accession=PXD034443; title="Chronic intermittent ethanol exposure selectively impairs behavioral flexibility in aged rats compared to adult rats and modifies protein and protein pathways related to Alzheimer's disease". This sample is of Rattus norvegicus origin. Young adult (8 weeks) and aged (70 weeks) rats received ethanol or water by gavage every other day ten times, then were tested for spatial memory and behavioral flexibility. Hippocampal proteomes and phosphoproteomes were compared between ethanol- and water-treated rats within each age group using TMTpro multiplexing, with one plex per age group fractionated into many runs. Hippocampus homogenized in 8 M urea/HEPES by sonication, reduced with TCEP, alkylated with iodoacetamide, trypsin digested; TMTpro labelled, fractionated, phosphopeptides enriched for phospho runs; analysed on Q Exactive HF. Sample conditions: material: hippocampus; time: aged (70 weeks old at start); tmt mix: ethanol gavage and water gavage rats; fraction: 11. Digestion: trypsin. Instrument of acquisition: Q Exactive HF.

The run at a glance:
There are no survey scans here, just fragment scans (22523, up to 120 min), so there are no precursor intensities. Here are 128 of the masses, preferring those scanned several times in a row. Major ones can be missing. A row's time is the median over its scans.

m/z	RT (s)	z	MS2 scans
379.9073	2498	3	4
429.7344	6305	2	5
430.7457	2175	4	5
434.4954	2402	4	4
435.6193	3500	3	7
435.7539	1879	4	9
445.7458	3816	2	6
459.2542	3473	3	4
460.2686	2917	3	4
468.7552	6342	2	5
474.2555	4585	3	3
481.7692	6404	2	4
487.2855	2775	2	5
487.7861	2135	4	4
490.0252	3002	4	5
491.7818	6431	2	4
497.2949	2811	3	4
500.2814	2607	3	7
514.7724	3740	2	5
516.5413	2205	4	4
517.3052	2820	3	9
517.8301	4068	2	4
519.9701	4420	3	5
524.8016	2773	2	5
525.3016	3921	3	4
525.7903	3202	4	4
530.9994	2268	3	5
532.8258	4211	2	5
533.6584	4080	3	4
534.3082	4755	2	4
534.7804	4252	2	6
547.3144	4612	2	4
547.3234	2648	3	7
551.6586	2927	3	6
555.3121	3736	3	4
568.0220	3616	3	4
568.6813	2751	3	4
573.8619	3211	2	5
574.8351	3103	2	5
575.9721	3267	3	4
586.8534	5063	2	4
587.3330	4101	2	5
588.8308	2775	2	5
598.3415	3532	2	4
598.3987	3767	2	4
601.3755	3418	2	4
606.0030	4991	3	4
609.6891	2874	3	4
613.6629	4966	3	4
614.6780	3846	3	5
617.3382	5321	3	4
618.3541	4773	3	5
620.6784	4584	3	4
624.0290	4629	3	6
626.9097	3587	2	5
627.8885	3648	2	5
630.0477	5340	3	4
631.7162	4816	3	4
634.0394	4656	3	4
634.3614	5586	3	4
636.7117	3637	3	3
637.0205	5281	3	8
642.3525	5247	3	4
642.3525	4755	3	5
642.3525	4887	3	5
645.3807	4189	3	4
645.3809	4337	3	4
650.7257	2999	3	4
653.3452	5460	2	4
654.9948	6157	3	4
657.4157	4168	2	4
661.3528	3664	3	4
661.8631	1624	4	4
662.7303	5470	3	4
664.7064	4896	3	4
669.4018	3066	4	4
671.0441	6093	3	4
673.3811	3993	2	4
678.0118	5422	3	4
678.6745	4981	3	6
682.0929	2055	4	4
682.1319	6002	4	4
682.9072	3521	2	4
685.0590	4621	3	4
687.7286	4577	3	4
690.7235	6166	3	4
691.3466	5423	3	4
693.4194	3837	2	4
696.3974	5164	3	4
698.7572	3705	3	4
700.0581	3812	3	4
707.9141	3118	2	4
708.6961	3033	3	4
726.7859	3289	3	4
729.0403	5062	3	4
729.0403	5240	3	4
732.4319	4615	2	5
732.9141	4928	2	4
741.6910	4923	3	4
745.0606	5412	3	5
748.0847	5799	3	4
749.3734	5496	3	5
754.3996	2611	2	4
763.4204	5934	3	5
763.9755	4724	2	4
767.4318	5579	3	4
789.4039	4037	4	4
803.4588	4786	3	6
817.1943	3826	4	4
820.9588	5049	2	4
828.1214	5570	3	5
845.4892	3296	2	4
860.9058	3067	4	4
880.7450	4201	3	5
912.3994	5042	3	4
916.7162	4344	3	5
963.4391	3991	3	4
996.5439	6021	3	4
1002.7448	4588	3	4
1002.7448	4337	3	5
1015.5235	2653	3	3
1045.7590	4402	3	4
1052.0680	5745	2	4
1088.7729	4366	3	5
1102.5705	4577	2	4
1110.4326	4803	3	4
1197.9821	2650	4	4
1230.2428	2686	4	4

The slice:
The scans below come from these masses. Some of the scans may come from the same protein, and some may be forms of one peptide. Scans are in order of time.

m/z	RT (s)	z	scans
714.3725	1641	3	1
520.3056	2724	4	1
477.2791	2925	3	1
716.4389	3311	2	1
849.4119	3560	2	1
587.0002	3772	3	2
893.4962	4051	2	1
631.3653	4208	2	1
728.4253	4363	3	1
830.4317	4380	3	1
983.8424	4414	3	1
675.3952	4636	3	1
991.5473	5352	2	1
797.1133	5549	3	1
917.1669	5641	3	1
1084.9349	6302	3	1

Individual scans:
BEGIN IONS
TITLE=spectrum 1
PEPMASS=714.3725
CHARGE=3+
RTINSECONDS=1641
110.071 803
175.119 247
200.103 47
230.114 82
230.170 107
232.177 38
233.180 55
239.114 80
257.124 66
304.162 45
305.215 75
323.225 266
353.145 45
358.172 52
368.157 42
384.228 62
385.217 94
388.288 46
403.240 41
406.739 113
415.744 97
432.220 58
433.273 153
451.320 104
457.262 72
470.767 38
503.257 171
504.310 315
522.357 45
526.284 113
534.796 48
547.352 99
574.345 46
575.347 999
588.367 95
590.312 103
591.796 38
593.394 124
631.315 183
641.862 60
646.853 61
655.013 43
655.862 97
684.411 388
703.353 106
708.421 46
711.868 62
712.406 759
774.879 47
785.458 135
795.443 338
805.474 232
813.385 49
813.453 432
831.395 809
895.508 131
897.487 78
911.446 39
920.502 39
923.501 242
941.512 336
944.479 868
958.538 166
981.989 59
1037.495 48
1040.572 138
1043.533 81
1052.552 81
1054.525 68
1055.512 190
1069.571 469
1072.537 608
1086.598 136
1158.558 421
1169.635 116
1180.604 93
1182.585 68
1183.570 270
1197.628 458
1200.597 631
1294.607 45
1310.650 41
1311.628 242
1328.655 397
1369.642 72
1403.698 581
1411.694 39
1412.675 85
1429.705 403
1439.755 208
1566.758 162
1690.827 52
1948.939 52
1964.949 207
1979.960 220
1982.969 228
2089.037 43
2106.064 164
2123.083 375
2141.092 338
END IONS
Fragment annotation: {"175.119": "y1 +R", "304.162": "y2 +E", "432.220": "y3 +Q", "503.257": "y4 +A", "631.315": "y5 +Q", "831.395": "y7 +EA", "944.479": "y8 +L", "1072.537": "y9 +Q", "1200.597": "y10 +Q", "1328.655": "y11 +Q", "1429.705": "y12 +T", "1566.758": "y13 +H", "433.273": "b1 +(+304.21)-Q", "504.310": "b2 +A", "575.347": "b3 +A", "712.406": "b4 +H", "813.453": "b5 +T", "941.512": "b6 +Q", "1069.571": "b7 +Q", "1197.628": "b8 +Q", "655.862": "b9++ +L", "1439.755": "b10 +E", "813.385": "y7-H2O", "1054.525": "y9-H2O", "1055.512": "y9-NH3", "1182.585": "y10-H2O", "1183.570": "y10-NH3", "591.796": "y10-H2O++", "1310.650": "y11-H2O", "1311.628": "y11-NH3", "1411.694": "y12-H2O", "1412.675": "y12-NH3", "774.879": "y13-H2O++", "1690.827": "y15-H2O", "795.443": "b5-H2O", "923.501": "b6-H2O", "1052.552": "b7-NH3", "526.284": "b7-H2O++", "1180.604": "b8-NH3", "590.312": "b8-H2O++", "646.853": "b9-H2O++", "711.868": "b10-NH3++", "547.352": "a3", "684.411": "a4", "785.458": "a5", "1169.635": "a8", "2141.092": "parent", "200.103": "int(AQ)", "230.114": "int(TQ)", "239.114": "int(HT)", "257.124": "int(QQ)", "358.172": "int(TQQ)", "110.071": "Imm-H", "305.215": "whole tag"}
Candidates:
  (+304.21)-QAAHTQQQLEAQAQER (near certain)

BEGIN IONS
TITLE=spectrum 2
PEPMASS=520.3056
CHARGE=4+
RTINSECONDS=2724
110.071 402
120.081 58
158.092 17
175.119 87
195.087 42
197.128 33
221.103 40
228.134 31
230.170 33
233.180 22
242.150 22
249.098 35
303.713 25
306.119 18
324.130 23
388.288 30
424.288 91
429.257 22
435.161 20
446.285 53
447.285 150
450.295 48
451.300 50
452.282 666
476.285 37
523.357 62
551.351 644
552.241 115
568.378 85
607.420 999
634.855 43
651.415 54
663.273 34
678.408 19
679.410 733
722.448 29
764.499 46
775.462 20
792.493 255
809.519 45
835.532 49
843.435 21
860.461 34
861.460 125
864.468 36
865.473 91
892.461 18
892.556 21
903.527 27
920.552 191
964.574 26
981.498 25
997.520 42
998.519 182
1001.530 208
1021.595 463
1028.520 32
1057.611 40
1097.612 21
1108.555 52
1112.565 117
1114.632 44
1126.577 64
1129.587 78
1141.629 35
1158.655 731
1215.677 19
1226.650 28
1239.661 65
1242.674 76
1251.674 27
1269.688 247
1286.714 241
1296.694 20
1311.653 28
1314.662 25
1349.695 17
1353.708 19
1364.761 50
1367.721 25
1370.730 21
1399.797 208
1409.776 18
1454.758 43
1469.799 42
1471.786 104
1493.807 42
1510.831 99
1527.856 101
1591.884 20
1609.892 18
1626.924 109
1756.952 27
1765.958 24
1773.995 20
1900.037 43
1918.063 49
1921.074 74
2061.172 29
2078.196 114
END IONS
Fragment annotation: {"175.119": "y1 +R", "607.420": "y2 +K(+304.21)", "722.448": "y3 +D", "835.532": "y4 +I", "964.574": "y5 +E", "1021.595": "y6 +G", "1158.655": "y7 +H", "1286.714": "y8 +Q", "1399.797": "y9 +L", "1527.856": "y10 +Q", "1626.924": "y11 +V", "452.282": "b1 +(+304.21)-F", "551.351": "b2 +V", "679.410": "b3 +Q", "792.493": "b4 +L", "920.552": "b5 +Q", "1057.611": "b6 +H", "1114.632": "b7 +G", "1471.786": "b10 +EID", "158.092": "y1-NH3", "1141.629": "y7-NH3", "1269.688": "y8-NH3", "634.855": "y8-H2O++", "1510.831": "y10-NH3", "1609.892": "y11-NH3", "775.462": "b4-NH3", "903.527": "b5-NH3", "1097.612": "b7-NH3", "1226.650": "b8-NH3", "1454.758": "b10-NH3", "424.288": "a1", "523.357": "a2", "651.415": "a3", "764.499": "a4", "892.556": "a5", "2078.196": "parent", "195.087": "int(HG)", "228.134": "int(VQ)", "242.150": "int(QL)", "306.119": "int(HGE-H2O)", "324.130": "int(HGE)", "110.071": "Imm-H", "120.081": "Imm-F"}
Candidates:
  (+304.21)-FVQLQHGEIDK(+304.21)R (near certain)

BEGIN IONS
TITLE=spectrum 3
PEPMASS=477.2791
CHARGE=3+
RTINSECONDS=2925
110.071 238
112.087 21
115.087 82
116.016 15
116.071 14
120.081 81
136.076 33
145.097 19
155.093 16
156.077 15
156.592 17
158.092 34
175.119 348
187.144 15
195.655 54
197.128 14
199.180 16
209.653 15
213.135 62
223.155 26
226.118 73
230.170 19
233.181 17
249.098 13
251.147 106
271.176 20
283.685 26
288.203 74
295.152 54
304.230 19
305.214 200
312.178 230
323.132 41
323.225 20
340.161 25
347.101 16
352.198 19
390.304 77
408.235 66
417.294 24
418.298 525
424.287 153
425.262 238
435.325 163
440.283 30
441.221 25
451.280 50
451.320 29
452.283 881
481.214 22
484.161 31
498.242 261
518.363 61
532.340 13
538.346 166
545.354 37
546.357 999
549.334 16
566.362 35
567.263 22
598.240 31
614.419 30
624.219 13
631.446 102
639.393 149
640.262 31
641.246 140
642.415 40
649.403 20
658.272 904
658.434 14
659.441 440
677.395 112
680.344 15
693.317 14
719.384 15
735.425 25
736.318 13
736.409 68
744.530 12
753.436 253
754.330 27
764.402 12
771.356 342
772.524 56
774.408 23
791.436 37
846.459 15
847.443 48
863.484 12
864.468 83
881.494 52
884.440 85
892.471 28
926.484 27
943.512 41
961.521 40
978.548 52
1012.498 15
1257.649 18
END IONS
Fragment annotation: {"175.119": "y1 +R", "288.203": "y2 +L", "425.262": "y3 +H", "213.135": "y3++", "538.346": "y4 +I", "639.393": "y5 +T", "753.436": "y6 +N", "881.494": "y7 +Q", "978.548": "y8 +P", "452.283": "b1 +(+304.21)-F", "549.334": "b2 +P", "677.395": "b3 +Q", "791.436": "b4 +N", "158.092": "y1-NH3", "271.176": "y2-NH3", "408.235": "y3-NH3", "735.425": "y6-H2O", "736.409": "y6-NH3", "863.484": "y7-H2O", "864.468": "y7-NH3", "961.521": "y8-NH3", "774.408": "b4-NH3", "424.287": "a1", "649.403": "a3", "340.161": "int(PQN)", "352.198": "int(TIH)", "110.071": "Imm-H", "112.087": "Imm-R-NH3", "120.081": "Imm-F", "305.214": "whole tag"}
Candidates:
  (+304.21)-FPQNTIHLR (near certain)
Probably mixed in: (+304.21)-LQLLC(+57.02)GEHR/3 at m/z 477.27, with y2 312.178, y3 441.221, y4 498.242, b2 546.357, y5 658.272, b3 659.441, y6 771.356, b4 772.524, y7 884.440, y8 1012.498

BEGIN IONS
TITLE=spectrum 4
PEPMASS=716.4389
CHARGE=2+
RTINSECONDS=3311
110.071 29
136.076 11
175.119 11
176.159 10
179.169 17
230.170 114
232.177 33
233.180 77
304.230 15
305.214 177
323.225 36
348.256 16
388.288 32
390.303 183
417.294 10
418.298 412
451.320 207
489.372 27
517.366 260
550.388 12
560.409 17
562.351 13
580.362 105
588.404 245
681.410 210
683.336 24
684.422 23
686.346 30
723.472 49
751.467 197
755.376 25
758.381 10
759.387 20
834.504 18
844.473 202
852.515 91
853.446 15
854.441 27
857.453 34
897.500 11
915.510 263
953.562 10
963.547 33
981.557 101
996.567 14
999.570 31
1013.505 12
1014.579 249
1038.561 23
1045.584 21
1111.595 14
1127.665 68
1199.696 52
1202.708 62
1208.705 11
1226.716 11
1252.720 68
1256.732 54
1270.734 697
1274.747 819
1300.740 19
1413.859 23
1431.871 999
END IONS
Fragment annotation: {"451.320": "y1 +K(+304.21)", "580.362": "y2 +E", "681.410": "y3 +T", "844.473": "y4 +Y", "915.510": "y5 +A", "1014.579": "y6 +V", "418.298": "b1 +(+304.21)-I", "517.366": "b2 +V", "588.404": "b3 +A", "751.467": "b4 +Y", "852.515": "b5 +T", "981.557": "b6 +E", "562.351": "y2-H2O", "897.500": "y5-H2O", "996.567": "y6-H2O", "834.504": "b5-H2O", "963.547": "b6-H2O", "390.303": "a1", "489.372": "a2", "560.409": "a3", "723.472": "a4", "953.562": "a6", "1431.871": "parent", "136.076": "Imm-Y", "305.214": "whole tag"}
Candidates:
  (+304.21)-IVAYTEK(+304.21) (near certain)

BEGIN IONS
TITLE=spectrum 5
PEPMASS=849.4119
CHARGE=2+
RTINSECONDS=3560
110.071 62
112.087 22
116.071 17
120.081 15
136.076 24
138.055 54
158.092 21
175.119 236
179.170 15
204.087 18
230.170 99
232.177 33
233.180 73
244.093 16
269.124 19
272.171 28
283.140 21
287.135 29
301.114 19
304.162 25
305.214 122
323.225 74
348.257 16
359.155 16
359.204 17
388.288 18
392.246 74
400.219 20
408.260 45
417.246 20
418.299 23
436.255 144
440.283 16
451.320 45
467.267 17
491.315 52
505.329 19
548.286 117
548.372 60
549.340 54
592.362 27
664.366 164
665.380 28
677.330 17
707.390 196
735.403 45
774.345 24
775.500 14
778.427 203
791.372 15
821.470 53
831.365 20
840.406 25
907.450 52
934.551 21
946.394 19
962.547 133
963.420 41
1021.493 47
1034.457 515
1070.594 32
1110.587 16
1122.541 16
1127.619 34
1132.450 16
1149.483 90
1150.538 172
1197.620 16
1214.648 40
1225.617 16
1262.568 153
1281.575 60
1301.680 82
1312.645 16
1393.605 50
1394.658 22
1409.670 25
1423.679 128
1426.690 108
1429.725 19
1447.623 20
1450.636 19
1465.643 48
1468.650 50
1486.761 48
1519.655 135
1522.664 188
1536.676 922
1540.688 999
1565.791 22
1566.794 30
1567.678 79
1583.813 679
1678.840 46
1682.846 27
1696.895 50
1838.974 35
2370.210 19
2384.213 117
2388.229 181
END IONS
Fragment annotation: {"175.119": "y1 +R", "304.162": "y2 +E", "417.246": "y3 +I", "548.286": "y4 +M", "677.330": "y5 +E", "791.372": "y6 +N", "963.420": "y8 +DG", "1034.457": "y9 +A", "1149.483": "y10 +D", "1262.568": "y11 +L", "436.255": "b1 +(+304.21)-M", "549.340": "b2 +L", "664.366": "b3 +D", "735.403": "b4 +A", "907.450": "b6 +DG", "1021.493": "b7 +N", "1150.538": "b8 +E", "1281.575": "b9 +M", "1394.658": "b10 +I", "158.092": "y1-NH3", "287.135": "y2-NH3", "400.219": "y3-NH3", "774.345": "y6-NH3", "831.365": "y7-NH3", "946.394": "y8-NH3", "1132.450": "y10-NH3", "408.260": "a1", "1122.541": "a8", "840.406": "parent-H2O++", "244.093": "int(ADG)", "301.114": "int(GNE)", "112.087": "Imm-R-NH3", "305.214": "whole tag"}
Candidates:
  (+304.21)-MLDADGNEMIER (near certain)

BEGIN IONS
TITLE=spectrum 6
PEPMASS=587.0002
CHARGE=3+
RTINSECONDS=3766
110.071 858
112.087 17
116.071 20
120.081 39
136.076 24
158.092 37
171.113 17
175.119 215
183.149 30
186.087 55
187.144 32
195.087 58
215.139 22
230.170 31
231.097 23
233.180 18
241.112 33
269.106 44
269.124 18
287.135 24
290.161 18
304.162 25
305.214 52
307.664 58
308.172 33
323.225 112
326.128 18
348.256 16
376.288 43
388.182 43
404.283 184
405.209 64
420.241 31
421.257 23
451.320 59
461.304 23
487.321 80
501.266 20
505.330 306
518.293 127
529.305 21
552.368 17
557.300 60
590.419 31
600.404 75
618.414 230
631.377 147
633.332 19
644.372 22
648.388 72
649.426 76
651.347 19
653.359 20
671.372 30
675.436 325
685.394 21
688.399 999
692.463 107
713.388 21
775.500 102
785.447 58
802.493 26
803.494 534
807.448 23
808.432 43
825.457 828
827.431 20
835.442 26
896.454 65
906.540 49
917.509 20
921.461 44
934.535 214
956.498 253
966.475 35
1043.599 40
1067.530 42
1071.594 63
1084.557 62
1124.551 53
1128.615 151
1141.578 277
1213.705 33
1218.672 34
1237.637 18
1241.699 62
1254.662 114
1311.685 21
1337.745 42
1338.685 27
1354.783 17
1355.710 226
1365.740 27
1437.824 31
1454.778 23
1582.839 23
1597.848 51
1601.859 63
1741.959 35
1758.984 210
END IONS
Fragment annotation: {"175.119": "y1 +R", "304.162": "y2 +E", "405.209": "y3 +T", "518.293": "y4 +L", "631.377": "y5 +L", "688.399": "y6 +G", "825.457": "y7 +H", "956.498": "y8 +M", "1084.557": "y9 +Q", "1141.578": "y10 +G", "1254.662": "y11 +L", "1355.710": "y12 +T", "404.283": "b1 +(+304.21)-V", "505.330": "b2 +T", "618.414": "b3 +L", "675.436": "b4 +G", "803.494": "b5 +Q", "934.535": "b6 +M", "1071.594": "b7 +H", "1128.615": "b8 +G", "1241.699": "b9 +L", "1354.783": "b10 +L", "158.092": "y1-NH3", "287.135": "y2-NH3", "388.182": "y3-NH3", "501.266": "y4-NH3", "671.372": "y6-NH3", "807.448": "y7-H2O", "808.432": "y7-NH3", "1067.530": "y9-NH3", "1124.551": "y10-NH3", "1237.637": "y11-NH3", "1338.685": "y12-NH3", "487.321": "b2-H2O", "600.404": "b3-H2O", "917.509": "b6-NH3", "1337.745": "b10-NH3", "1437.824": "b11-H2O", "376.288": "a1", "590.419": "a3", "775.500": "a5", "906.540": "a6", "1043.599": "a7", "1213.705": "a9", "1758.984": "parent", "171.113": "int(LG)", "186.087": "int(GQ)", "187.144": "int(TL-CO)", "195.087": "int(HG)", "215.139": "int(TL)", "231.097": "int(TE)", "241.112": "int(MH-CO)", "269.106": "int(MH)", "308.172": "int(HGL)", "326.128": "int(MHG)", "421.257": "int(HGLL)", "110.071": "Imm-H", "112.087": "Imm-R-NH3", "305.214": "whole tag"}
Candidates:
  (+304.21)-VTLGQMHGLLTER (near certain)

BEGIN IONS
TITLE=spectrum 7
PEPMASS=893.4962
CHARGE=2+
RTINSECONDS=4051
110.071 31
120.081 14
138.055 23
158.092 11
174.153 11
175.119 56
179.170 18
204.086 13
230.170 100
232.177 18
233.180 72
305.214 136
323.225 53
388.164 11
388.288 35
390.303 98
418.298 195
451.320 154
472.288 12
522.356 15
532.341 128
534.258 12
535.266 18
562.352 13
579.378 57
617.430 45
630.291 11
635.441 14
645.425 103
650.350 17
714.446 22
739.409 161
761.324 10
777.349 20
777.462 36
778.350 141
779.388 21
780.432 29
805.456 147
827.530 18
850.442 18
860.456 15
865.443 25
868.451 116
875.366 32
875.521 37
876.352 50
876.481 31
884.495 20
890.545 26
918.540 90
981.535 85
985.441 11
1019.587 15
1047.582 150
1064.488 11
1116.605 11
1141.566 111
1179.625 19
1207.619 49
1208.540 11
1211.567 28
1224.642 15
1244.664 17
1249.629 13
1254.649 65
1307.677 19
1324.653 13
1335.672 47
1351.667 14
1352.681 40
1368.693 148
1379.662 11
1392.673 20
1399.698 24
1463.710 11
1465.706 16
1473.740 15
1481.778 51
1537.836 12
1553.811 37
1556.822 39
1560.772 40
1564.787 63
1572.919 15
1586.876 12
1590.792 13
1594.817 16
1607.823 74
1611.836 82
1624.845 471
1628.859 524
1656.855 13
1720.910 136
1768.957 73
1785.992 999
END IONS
Fragment annotation: {"451.320": "y1 +K(+304.21)", "579.378": "y2 +Q", "739.409": "y3 +C(+57.02)", "868.451": "y4 +E", "981.535": "y5 +L", "1141.566": "y6 +C(+57.02)", "1254.649": "y7 +L", "1368.693": "y8 +N", "418.298": "b1 +(+304.21)-I", "532.341": "b2 +N", "645.425": "b3 +L", "805.456": "b4 +C(+57.02)", "918.540": "b5 +L", "1047.582": "b6 +E", "1207.619": "b7 +C(+57.02)", "1335.672": "b8 +Q", "562.352": "y2-NH3", "850.442": "y4-H2O", "1351.667": "y8-NH3", "390.303": "a1", "617.430": "a3", "777.462": "a4", "890.545": "a5", "1019.587": "a6", "1179.625": "a7", "1307.677": "a8", "884.495": "parent-H2O++", "1785.992": "parent", "388.164": "int(NLC(+57.02))", "305.214": "whole tag"}
Candidates:
  (+304.21)-INLC(+57.02)LEC(+57.02)QK(+304.21) (near certain)

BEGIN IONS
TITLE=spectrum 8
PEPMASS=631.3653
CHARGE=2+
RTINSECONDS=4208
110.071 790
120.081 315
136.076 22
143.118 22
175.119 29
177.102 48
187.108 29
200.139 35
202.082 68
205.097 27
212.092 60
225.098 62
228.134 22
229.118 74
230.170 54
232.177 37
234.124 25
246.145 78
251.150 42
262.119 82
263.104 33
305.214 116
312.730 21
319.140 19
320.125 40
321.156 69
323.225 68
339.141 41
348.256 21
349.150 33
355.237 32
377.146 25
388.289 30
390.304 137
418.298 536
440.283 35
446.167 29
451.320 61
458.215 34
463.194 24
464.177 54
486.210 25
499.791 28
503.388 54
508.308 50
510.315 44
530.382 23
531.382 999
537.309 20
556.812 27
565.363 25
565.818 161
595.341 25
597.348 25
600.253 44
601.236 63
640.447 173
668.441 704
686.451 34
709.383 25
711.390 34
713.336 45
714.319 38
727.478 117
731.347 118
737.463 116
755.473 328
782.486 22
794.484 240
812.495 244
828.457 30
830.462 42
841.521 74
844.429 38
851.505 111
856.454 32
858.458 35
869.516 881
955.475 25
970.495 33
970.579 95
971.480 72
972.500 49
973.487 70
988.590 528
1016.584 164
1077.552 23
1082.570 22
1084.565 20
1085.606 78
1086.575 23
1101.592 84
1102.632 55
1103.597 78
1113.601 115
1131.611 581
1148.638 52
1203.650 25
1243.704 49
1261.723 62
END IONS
Fragment annotation: {"246.145": "y2 +NL", "731.347": "y7", "844.429": "y8 +I", "418.298": "b1 +(+304.21)-I", "531.382": "b2 +I", "668.441": "b3 +H", "755.473": "b4 +S", "812.495": "b5 +G", "869.516": "b6 +G", "1016.584": "b7 +F", "565.818": "b8++ +N", "228.134": "y2-H2O", "229.118": "y2-NH3", "713.336": "y7-H2O", "714.319": "y7-NH3", "737.463": "b4-H2O", "794.484": "b5-H2O", "851.505": "b6-H2O", "499.791": "b7-H2O++", "1113.601": "b8-NH3", "556.812": "b8-H2O++", "390.304": "a1", "503.388": "a2", "640.447": "a3", "727.478": "a4", "841.521": "a6", "988.590": "a7", "1261.723": "parent", "177.102": "int(GF-CO)", "202.082": "int(SGG)", "205.097": "int(GF)", "225.098": "int(HS)", "234.124": "int(FN-CO)", "251.150": "int(IH)", "262.119": "int(FN)", "319.140": "int(GFN)", "339.141": "int(HSGG)", "349.150": "int(SGGF)", "110.071": "Imm-H", "120.081": "Imm-F", "305.214": "whole tag"}
Candidates:
  (+304.21)-IIHSGGFNL (near certain)

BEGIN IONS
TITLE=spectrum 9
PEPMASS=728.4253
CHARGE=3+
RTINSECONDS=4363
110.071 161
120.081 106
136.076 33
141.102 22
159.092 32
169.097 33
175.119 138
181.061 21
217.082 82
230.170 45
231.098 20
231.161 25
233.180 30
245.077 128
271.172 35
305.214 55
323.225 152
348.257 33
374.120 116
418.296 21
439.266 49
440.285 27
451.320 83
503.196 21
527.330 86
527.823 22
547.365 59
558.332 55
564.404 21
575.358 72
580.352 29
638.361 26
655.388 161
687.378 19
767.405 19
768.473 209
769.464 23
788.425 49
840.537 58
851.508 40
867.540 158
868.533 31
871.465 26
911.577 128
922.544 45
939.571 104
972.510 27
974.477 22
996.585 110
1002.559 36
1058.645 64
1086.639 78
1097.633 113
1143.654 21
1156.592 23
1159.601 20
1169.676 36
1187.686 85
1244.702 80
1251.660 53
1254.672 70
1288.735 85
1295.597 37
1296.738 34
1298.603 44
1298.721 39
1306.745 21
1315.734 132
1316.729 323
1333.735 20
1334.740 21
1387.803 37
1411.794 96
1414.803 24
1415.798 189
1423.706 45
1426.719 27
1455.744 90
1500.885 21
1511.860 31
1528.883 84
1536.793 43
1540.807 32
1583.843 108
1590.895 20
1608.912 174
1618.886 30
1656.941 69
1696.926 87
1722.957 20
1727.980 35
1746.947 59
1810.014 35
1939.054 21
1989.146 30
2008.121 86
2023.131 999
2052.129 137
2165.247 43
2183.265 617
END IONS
Fragment annotation: {"175.119": "y1 +R", "527.330": "y5", "655.388": "y6 +Q", "768.473": "y7 +L", "867.540": "y8 +V", "996.585": "y9 +E", "1097.633": "y10 +T", "1244.702": "y11 +F", "1315.734": "y12 +A", "1414.803": "y13 +V", "1511.860": "y14 +P", "1608.912": "y15 +P", "1722.957": "y16 +N", "231.161": "b1++ +(+304.21)-R", "575.358": "b2 +N", "769.464": "b4 +PP", "868.533": "b5 +V", "939.571": "b6 +A", "1086.639": "b7 +F", "1187.686": "b8 +T", "1316.729": "b9 +E", "1415.798": "b10 +V", "1528.883": "b11 +L", "1656.941": "b12 +Q", "1727.980": "b13 +A", "439.266": "y4-NH3", "638.361": "y6-NH3", "1590.895": "y15-H2O", "558.332": "b2-NH3", "851.508": "b5-NH3", "922.544": "b6-NH3", "1169.676": "b8-H2O", "1298.721": "b9-H2O", "547.365": "a2", "840.537": "a5", "911.577": "a6", "1058.645": "a7", "1288.735": "a9", "1387.803": "a10", "1500.885": "a11", "2183.265": "parent", "120.081": "Imm-F", "305.214": "whole tag"}
Candidates:
  (+304.21)-RNPPVAFTEVLQAPAIR (near certain)

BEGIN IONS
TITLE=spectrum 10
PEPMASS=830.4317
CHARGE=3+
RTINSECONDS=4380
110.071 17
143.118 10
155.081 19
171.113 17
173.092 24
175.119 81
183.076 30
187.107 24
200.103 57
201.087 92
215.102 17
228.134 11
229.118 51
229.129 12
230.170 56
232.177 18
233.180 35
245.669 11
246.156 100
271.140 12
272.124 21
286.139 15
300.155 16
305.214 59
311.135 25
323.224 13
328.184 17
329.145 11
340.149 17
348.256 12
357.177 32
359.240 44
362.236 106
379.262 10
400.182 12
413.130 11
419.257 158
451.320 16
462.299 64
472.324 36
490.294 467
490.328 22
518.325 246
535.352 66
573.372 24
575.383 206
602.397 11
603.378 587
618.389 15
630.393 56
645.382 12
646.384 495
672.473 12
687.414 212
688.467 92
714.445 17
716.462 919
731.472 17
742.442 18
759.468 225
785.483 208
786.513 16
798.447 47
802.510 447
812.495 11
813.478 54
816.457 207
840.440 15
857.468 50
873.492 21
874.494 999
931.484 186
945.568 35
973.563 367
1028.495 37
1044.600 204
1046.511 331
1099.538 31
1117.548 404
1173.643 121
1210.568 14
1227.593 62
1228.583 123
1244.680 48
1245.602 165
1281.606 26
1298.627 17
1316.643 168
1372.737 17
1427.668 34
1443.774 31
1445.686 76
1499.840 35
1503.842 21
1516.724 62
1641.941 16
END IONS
Fragment annotation: {"175.119": "y1 +R", "246.156": "y2 +A", "359.240": "y3 +I", "472.324": "y4 +L", "573.372": "y5 +T", "630.393": "y6 +G", "687.414": "y7 +G", "816.457": "y8 +E", "931.484": "y9 +D", "1046.511": "y10 +D", "1117.548": "y11 +A", "1245.602": "y12 +Q", "1316.643": "y13 +A", "1445.686": "y14 +E", "1516.724": "y15 +A", "419.257": "b1 +(+304.21)-N", "518.325": "b2 +V", "646.384": "b3 +Q", "759.468": "b4 +L", "874.494": "b5 +D", "973.563": "b6 +V", "1044.600": "b7 +A", "1173.643": "b8 +E", "1244.680": "b9 +A", "1372.737": "b10 +Q", "1443.774": "b11 +A", "229.129": "y2-NH3", "798.447": "y8-H2O", "1028.495": "y10-H2O", "1099.538": "y11-H2O", "1227.593": "y12-H2O", "1228.583": "y12-NH3", "1298.627": "y13-H2O", "1427.668": "y14-H2O", "742.442": "b4-NH3", "857.468": "b5-NH3", "490.328": "a2", "618.389": "a3", "731.472": "a4", "945.568": "a6", "143.118": "int(VA-CO)", "171.113": "int(VA)", "173.092": "int(AE-CO)", "183.076": "int(AE-H2O)", "187.107": "int(DV-CO)", "200.103": "int(AQ)", "201.087": "int(AE)", "215.102": "int(DV)", "228.134": "int(VQ)", "229.118": "int(LD)", "271.140": "int(AQA)", "272.124": "int(AEA)", "286.139": "int(DVA)", "300.155": "int(VAE)", "311.135": "int(EAQ-H2O)", "328.184": "int(LDV)", "329.145": "int(EAQ)", "357.177": "int(QLD)", "400.182": "int(AEAQ)", "305.214": "whole tag"}
Candidates:
  (+304.21)-NVQLDVAEAQADDEGGTLIAR (near certain)

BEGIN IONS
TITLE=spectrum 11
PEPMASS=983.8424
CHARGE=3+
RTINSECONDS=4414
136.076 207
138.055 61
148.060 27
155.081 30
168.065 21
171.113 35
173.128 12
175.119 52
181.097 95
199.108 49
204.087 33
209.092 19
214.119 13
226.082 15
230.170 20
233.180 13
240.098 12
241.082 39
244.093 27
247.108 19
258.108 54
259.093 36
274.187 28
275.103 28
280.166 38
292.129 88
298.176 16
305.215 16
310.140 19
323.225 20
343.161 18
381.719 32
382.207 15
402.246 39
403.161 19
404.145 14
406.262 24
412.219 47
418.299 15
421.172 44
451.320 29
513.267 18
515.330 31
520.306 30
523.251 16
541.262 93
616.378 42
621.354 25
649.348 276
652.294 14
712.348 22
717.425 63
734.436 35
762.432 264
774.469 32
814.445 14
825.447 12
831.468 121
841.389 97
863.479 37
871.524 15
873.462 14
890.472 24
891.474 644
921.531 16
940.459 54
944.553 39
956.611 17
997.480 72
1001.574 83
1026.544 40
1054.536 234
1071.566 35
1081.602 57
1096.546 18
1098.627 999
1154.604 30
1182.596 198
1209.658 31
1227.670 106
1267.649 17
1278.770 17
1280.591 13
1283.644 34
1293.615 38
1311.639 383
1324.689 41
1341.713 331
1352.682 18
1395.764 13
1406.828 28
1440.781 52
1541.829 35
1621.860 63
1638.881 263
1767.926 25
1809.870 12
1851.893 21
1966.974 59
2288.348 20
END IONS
Fragment annotation: {"175.119": "y1 +R", "274.187": "y2 +V", "402.246": "y3 +Q", "515.330": "y4 +L", "616.378": "y5 +T", "717.425": "y6 +T", "831.468": "y7 +N", "944.553": "y8 +L", "1001.574": "y9 +G", "1098.627": "y10 +P", "1227.670": "y11 +E", "1341.713": "y12 +N", "1440.781": "y13 +V", "1541.829": "y14 +T", "1638.881": "y15 +P", "1767.926": "y16 +E", "406.262": "b1 +(+304.21)-T", "520.306": "b2 +N", "649.348": "b3 +E", "762.432": "b4 +I", "891.474": "b5 +E", "1054.536": "b6 +Y", "1182.596": "b7 +Q", "1311.639": "b8 +E", "1851.893": "b13", "814.445": "y7-NH3", "1081.602": "y10-NH3", "1209.658": "y11-H2O", "1324.689": "y12-NH3", "1621.860": "y15-NH3", "873.462": "b5-H2O", "621.354": "a3", "734.436": "a4", "863.479": "a5", "1026.544": "a6", "1154.604": "a7", "1283.644": "a8", "155.081": "int(PG)", "171.113": "int(GL)", "181.097": "int(PT-H2O)", "199.108": "int(PT)", "214.119": "int(VN)", "226.082": "int(NE-H2O)", "240.098": "int(QE-H2O)", "244.093": "int(NE)", "258.108": "int(QE)", "280.166": "int(PTV-H2O)", "292.129": "int(YQ)", "298.176": "int(PTV)", "343.161": "int(VNE)", "382.207": "int(PGLN)", "403.161": "int(EYQ-H2O)", "412.219": "int(PTVN)", "421.172": "int(EYQ)", "541.262": "int(PTVNE)", "136.076": "Imm-Y", "305.215": "whole tag"}
Candidates:
  (+304.21)-TNEIEYQEPTVNEPGLNTTLQVR (near certain)

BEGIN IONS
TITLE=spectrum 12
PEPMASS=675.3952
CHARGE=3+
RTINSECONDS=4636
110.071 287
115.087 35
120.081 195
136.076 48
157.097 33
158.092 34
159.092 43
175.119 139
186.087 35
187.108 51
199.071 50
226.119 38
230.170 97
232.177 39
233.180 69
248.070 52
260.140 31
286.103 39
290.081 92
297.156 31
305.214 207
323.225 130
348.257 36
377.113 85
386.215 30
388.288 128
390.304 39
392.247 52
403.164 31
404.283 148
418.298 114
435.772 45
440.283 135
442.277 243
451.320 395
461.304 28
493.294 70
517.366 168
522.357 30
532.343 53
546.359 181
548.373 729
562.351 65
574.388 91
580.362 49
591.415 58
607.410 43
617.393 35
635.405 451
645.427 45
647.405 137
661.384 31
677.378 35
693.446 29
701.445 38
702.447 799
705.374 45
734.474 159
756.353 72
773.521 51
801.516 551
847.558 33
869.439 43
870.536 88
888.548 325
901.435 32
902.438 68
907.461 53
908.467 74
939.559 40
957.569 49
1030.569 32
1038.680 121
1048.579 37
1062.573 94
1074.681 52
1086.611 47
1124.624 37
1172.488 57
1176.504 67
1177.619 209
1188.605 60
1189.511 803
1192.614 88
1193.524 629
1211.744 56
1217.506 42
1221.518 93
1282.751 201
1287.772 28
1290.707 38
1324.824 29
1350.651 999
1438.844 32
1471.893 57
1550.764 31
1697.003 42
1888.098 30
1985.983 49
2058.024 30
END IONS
Fragment annotation: {"451.320": "y1 +K(+304.21)", "548.373": "y2 +P", "635.405": "y3 +S", "734.474": "y4 +V", "847.558": "y5 +L", "404.283": "b1 +(+304.21)-V", "517.366": "b2 +L", "574.388": "b3 +G", "702.447": "b4 +Q", "801.516": "b5 +V", "888.548": "b6 +S", "1048.579": "b7 +C(+57.02)", "1177.619": "b8 +E", "1290.707": "b9 +L", "617.393": "y3-H2O", "870.536": "b6-H2O", "1030.569": "b7-H2O", "773.521": "a5", "377.113": "int(SC(+57.02)E)", "403.164": "int(C(+57.02)EL)", "305.214": "whole tag"}
Candidates:
  (+304.21)-VLGQVSC(+57.02)ELVSPK(+304.21) (near certain)

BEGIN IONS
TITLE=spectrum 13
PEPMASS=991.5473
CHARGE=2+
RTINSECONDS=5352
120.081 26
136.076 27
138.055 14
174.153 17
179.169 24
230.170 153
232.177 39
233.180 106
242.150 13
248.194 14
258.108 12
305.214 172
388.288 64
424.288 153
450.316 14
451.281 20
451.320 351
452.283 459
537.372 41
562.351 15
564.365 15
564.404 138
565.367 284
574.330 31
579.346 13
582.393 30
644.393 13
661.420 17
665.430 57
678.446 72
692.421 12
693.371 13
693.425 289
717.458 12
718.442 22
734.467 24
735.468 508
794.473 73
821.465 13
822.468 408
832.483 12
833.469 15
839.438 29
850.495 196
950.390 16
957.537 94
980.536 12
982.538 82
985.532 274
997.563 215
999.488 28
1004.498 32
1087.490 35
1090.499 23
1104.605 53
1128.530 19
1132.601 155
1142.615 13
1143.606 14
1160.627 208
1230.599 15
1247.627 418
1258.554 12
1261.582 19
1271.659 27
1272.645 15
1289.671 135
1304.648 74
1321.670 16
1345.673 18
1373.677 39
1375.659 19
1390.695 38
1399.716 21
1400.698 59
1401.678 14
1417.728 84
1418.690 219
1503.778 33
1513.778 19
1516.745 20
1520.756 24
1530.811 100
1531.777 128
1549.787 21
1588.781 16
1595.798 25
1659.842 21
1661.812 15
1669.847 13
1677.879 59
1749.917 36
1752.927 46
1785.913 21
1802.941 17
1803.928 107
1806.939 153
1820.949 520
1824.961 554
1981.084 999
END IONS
Fragment annotation: {"451.320": "y1 +K(+304.21)", "564.404": "y2 +L", "678.446": "y3 +N", "735.468": "y4 +G", "850.495": "y5 +D", "997.563": "y6 +F", "1160.627": "y7 +Y", "1289.671": "y8 +E", "1417.728": "y9 +Q", "1530.811": "y10 +L", "452.283": "b1 +(+304.21)-F", "565.367": "b2 +L", "693.425": "b3 +Q", "822.468": "b4 +E", "985.532": "b5 +Y", "1132.601": "b6 +F", "1247.627": "b7 +D", "1304.648": "b8 +G", "1418.690": "b9 +N", "1531.777": "b10 +L", "661.420": "y3-NH3", "717.458": "y4-H2O", "718.442": "y4-NH3", "832.483": "y5-H2O", "833.469": "y5-NH3", "980.536": "y6-NH3", "1142.615": "y7-H2O", "1143.606": "y7-NH3", "1271.659": "y8-H2O", "1272.645": "y8-NH3", "1399.716": "y9-H2O", "1230.599": "b7-NH3", "424.288": "a1", "537.372": "a2", "665.430": "a3", "794.473": "a4", "957.537": "a5", "1104.605": "a6", "1390.695": "a9", "1503.778": "a10", "982.538": "parent-H2O++", "242.150": "int(LQ)", "258.108": "int(QE)", "120.081": "Imm-F", "136.076": "Imm-Y", "305.214": "whole tag"}
Candidates:
  (+304.21)-FLQEYFDGNLK(+304.21) (near certain)

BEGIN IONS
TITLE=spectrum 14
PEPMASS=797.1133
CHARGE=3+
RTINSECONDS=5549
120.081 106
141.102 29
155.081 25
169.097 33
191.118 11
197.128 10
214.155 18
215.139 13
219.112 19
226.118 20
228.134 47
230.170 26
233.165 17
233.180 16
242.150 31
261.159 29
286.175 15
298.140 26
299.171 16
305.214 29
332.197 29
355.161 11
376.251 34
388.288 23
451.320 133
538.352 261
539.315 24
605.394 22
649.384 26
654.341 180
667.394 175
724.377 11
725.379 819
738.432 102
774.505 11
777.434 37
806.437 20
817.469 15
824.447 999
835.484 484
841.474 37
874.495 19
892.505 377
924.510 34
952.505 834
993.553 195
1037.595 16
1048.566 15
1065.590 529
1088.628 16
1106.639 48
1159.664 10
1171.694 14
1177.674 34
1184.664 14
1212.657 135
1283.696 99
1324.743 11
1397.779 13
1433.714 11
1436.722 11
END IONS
Fragment annotation: {"451.320": "y1 +K(+304.21)", "538.352": "y2 +S", "667.394": "y3 +E", "738.432": "y4 +A", "835.484": "y5 +P", "892.505": "y6 +G", "993.553": "y7 +T", "1106.639": "y8 +L", "1177.674": "y9 +A", "1324.743": "y10 +F", "376.251": "b1 +(+304.21)-A", "539.315": "b2 +Y", "654.341": "b3 +D", "725.379": "b4 +A", "824.447": "b5 +V", "952.505": "b6 +Q", "1065.590": "b7 +L", "1212.657": "b8 +F", "1283.696": "b9 +A", "649.384": "y3-H2O", "817.469": "y5-H2O", "874.495": "y6-H2O", "1088.628": "y8-H2O", "1159.664": "y9-H2O", "806.437": "b5-H2O", "1048.566": "b7-NH3", "924.510": "a6", "1037.595": "a7", "1184.664": "a8", "141.102": "int(PA-CO)", "155.081": "int(GP)", "169.097": "int(PA)", "191.118": "int(FA-CO)", "197.128": "int(LT-H2O)", "214.155": "int(QL-CO)", "215.139": "int(LT)", "219.112": "int(FA)", "226.118": "int(GPA)", "228.134": "int(VQ)", "233.165": "int(LF-CO)", "242.150": "int(QL)", "261.159": "int(LF)", "286.175": "int(ALT)", "298.140": "int(PAE)", "299.171": "int(AVQ)", "332.197": "int(LFA)", "355.161": "int(GPAE)", "120.081": "Imm-F", "305.214": "whole tag"}
Candidates:
  (+304.21)-AYDAVQLFALTGPAESK(+304.21) (near certain)

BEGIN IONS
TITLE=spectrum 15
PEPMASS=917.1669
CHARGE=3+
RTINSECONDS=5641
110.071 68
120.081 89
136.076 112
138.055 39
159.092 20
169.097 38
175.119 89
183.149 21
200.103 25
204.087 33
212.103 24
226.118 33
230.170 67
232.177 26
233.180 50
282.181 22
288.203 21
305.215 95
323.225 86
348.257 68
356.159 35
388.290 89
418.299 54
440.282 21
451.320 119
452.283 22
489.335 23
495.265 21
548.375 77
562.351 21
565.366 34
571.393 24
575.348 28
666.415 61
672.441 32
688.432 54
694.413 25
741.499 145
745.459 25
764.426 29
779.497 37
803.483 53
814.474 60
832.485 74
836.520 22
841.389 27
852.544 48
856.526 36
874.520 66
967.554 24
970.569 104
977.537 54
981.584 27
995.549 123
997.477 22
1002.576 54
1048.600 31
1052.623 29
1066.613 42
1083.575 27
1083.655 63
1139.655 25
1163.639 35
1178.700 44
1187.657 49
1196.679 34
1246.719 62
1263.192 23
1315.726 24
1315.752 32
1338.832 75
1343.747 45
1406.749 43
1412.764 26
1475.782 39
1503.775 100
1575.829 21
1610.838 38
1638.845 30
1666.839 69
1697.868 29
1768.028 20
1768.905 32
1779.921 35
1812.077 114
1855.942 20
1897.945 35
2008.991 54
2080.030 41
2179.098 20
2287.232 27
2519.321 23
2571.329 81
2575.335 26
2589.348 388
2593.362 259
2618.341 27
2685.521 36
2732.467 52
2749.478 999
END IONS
Fragment annotation: {"175.119": "y1 +R", "288.203": "y2 +L", "571.393": "y5 +LGI", "741.499": "y7 +AV", "856.526": "y8 +D", "970.569": "y9 +N", "1083.655": "y10 +L", "1246.719": "y11 +Y", "1406.749": "y12 +C(+57.02)", "1610.838": "y14 +GF", "1697.868": "y15 +S", "1768.905": "y16 +A", "1897.945": "y17 +E", "852.544": "b2 +(+304.21)-K(+304.21)D", "981.584": "b3 +E", "1052.623": "b4 +A", "1139.655": "b5 +S", "1196.679": "b6 +G", "1343.747": "b7 +F", "1503.775": "b8 +C(+57.02)", "1666.839": "b9 +Y", "1779.921": "b10 +L", "2008.991": "b12 +ND", "2080.030": "b13 +A", "2179.098": "b14 +V", "1315.752": "a7", "1475.782": "a8", "1638.845": "a9", "2749.478": "parent", "120.081": "Imm-F", "136.076": "Imm-Y", "305.215": "whole tag"}
Candidates:
  (+304.21)-K(+304.21)DEASGFC(+57.02)YLNDAVLGILR (near certain)

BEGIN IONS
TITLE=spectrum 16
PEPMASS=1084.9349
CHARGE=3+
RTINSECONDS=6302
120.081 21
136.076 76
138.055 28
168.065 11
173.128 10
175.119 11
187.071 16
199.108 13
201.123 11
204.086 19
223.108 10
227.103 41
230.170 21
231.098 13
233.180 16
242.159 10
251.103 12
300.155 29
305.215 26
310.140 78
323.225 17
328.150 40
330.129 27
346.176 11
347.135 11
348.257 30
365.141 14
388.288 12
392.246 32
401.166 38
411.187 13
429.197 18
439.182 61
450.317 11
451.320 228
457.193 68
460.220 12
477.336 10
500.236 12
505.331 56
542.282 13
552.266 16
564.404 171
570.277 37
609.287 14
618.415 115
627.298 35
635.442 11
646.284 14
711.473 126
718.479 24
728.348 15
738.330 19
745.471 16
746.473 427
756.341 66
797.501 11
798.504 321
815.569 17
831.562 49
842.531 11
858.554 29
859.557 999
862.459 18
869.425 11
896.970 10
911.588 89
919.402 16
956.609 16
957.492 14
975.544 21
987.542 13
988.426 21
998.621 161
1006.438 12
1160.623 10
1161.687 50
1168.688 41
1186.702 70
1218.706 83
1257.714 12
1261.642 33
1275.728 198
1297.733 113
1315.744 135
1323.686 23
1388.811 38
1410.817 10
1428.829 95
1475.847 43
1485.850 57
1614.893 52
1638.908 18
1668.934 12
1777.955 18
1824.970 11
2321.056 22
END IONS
Fragment annotation: {"451.320": "y1 +K(+304.21)", "564.404": "y2 +L", "711.473": "y3 +F", "798.504": "y4 +S", "911.588": "y5 +I", "998.621": "y6 +S", "1161.687": "y7 +Y", "1218.706": "y8 +G", "1275.728": "y9 +G", "1388.811": "y10 +L", "1475.847": "y11 +S", "1638.908": "y12 +Y", "1824.970": "y14 +GE", "392.246": "b1 +(+304.21)-S", "505.331": "b2 +I", "618.415": "b3 +L", "746.473": "b4 +Q", "859.557": "b5 +L", "956.609": "b6 +P", "1186.702": "b8 +ET", "1315.744": "b9 +E", "1428.829": "b10 +L", "1485.850": "b11 +G", "1614.893": "b12 +E", "1777.955": "b13 +Y", "1257.714": "y9-H2O", "842.531": "b5-NH3", "1168.688": "b8-H2O", "1297.733": "b9-H2O", "1410.817": "b10-H2O", "477.336": "a2", "718.479": "a4", "831.562": "a5", "173.128": "int(SL-CO)", "187.071": "int(GE)", "199.108": "int(PE-CO)", "201.123": "int(SL)", "223.108": "int(YS-CO)", "227.103": "int(PE)", "231.098": "int(ET)", "251.103": "int(YS)", "300.155": "int(ELG)", "310.140": "int(PET-H2O)", "328.150": "int(PET)", "429.197": "int(ELGE)", "457.193": "int(PETE)", "570.277": "int(PETEL)", "627.298": "int(PETELG)", "120.081": "Imm-F", "136.076": "Imm-Y", "305.215": "whole tag"}
Candidates:
  (+304.21)-SILQLPETELGEYSLGGYSISFLK(+304.21) (near certain)

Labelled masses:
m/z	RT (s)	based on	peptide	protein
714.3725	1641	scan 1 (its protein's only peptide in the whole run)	(+304.21)-QAAHTQQQLEAQAQER	Pcnt (rests on one peptide)
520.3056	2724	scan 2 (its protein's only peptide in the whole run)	(+304.21)-FVQLQHGEIDK(+304.21)R	Cpeb4 (rests on one peptide)
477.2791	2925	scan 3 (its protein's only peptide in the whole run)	(+304.21)-FPQNTIHLR	Cdh10 (rests on one peptide)
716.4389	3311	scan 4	(+304.21)-IVAYTEK(+304.21)	Pdia3
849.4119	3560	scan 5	(+304.21)-MLDADGNEMIER	Micu2
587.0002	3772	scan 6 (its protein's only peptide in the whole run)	(+304.21)-VTLGQMHGLLTER	Pdp1 (rests on one peptide)
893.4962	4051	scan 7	(+304.21)-INLC(+57.02)LEC(+57.02)QK(+304.21)	Zfyve1
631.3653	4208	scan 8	(+304.21)-IIHSGGFNL	Gnaz
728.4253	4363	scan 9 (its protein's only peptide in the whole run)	(+304.21)-RNPPVAFTEVLQAPAIR	Ppp1r3f (rests on one peptide)
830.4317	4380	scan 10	(+304.21)-NVQLDVAEAQADDEGGTLIAR	Zfyve1
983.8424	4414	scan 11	(+304.21)-TNEIEYQEPTVNEPGLNTTLQVR	Micu2
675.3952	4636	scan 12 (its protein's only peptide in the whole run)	(+304.21)-VLGQVSC(+57.02)ELVSPK(+304.21)	Exosc9 (rests on one peptide)
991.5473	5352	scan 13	(+304.21)-FLQEYFDGNLK(+304.21)	Pdia3
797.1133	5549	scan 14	(+304.21)-AYDAVQLFALTGPAESK(+304.21)	Gnaz
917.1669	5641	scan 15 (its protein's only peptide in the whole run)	(+304.21)-K(+304.21)DEASGFC(+57.02)YLNDAVLGILR	Hdac8 (rests on one peptide)
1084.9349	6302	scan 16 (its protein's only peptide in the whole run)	(+304.21)-SILQLPETELGEYSLGGYSISFLK(+304.21)	Ubl7 (rests on one peptide)

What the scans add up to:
- Scans 4 and 13: 2 peptides of Protein disulfide-isomerase A3 (Pdia3, P11598). These scans cover residues 219-225 and 352-362 of its 505 residues.
- Scans 5 and 11: 2 peptides of Calcium uptake protein 2, mitochondrial (Micu2, F1LMJ8). These scans cover residues 209-220 and 241-263 of its 460 residues.
- Scans 7 and 10: 2 peptides of Zinc finger FYVE domain-containing protein 1 (Zfyve1, D4A3T4). These scans cover residues 97-105 and 659-679 of its 777 residues.
- Scans 8 and 14: 2 peptides of Guanine nucleotide-binding protein G(z) subunit alpha (Gnaz, P19627). These scans cover residues 55-63 and 101-117 of its 355 residues.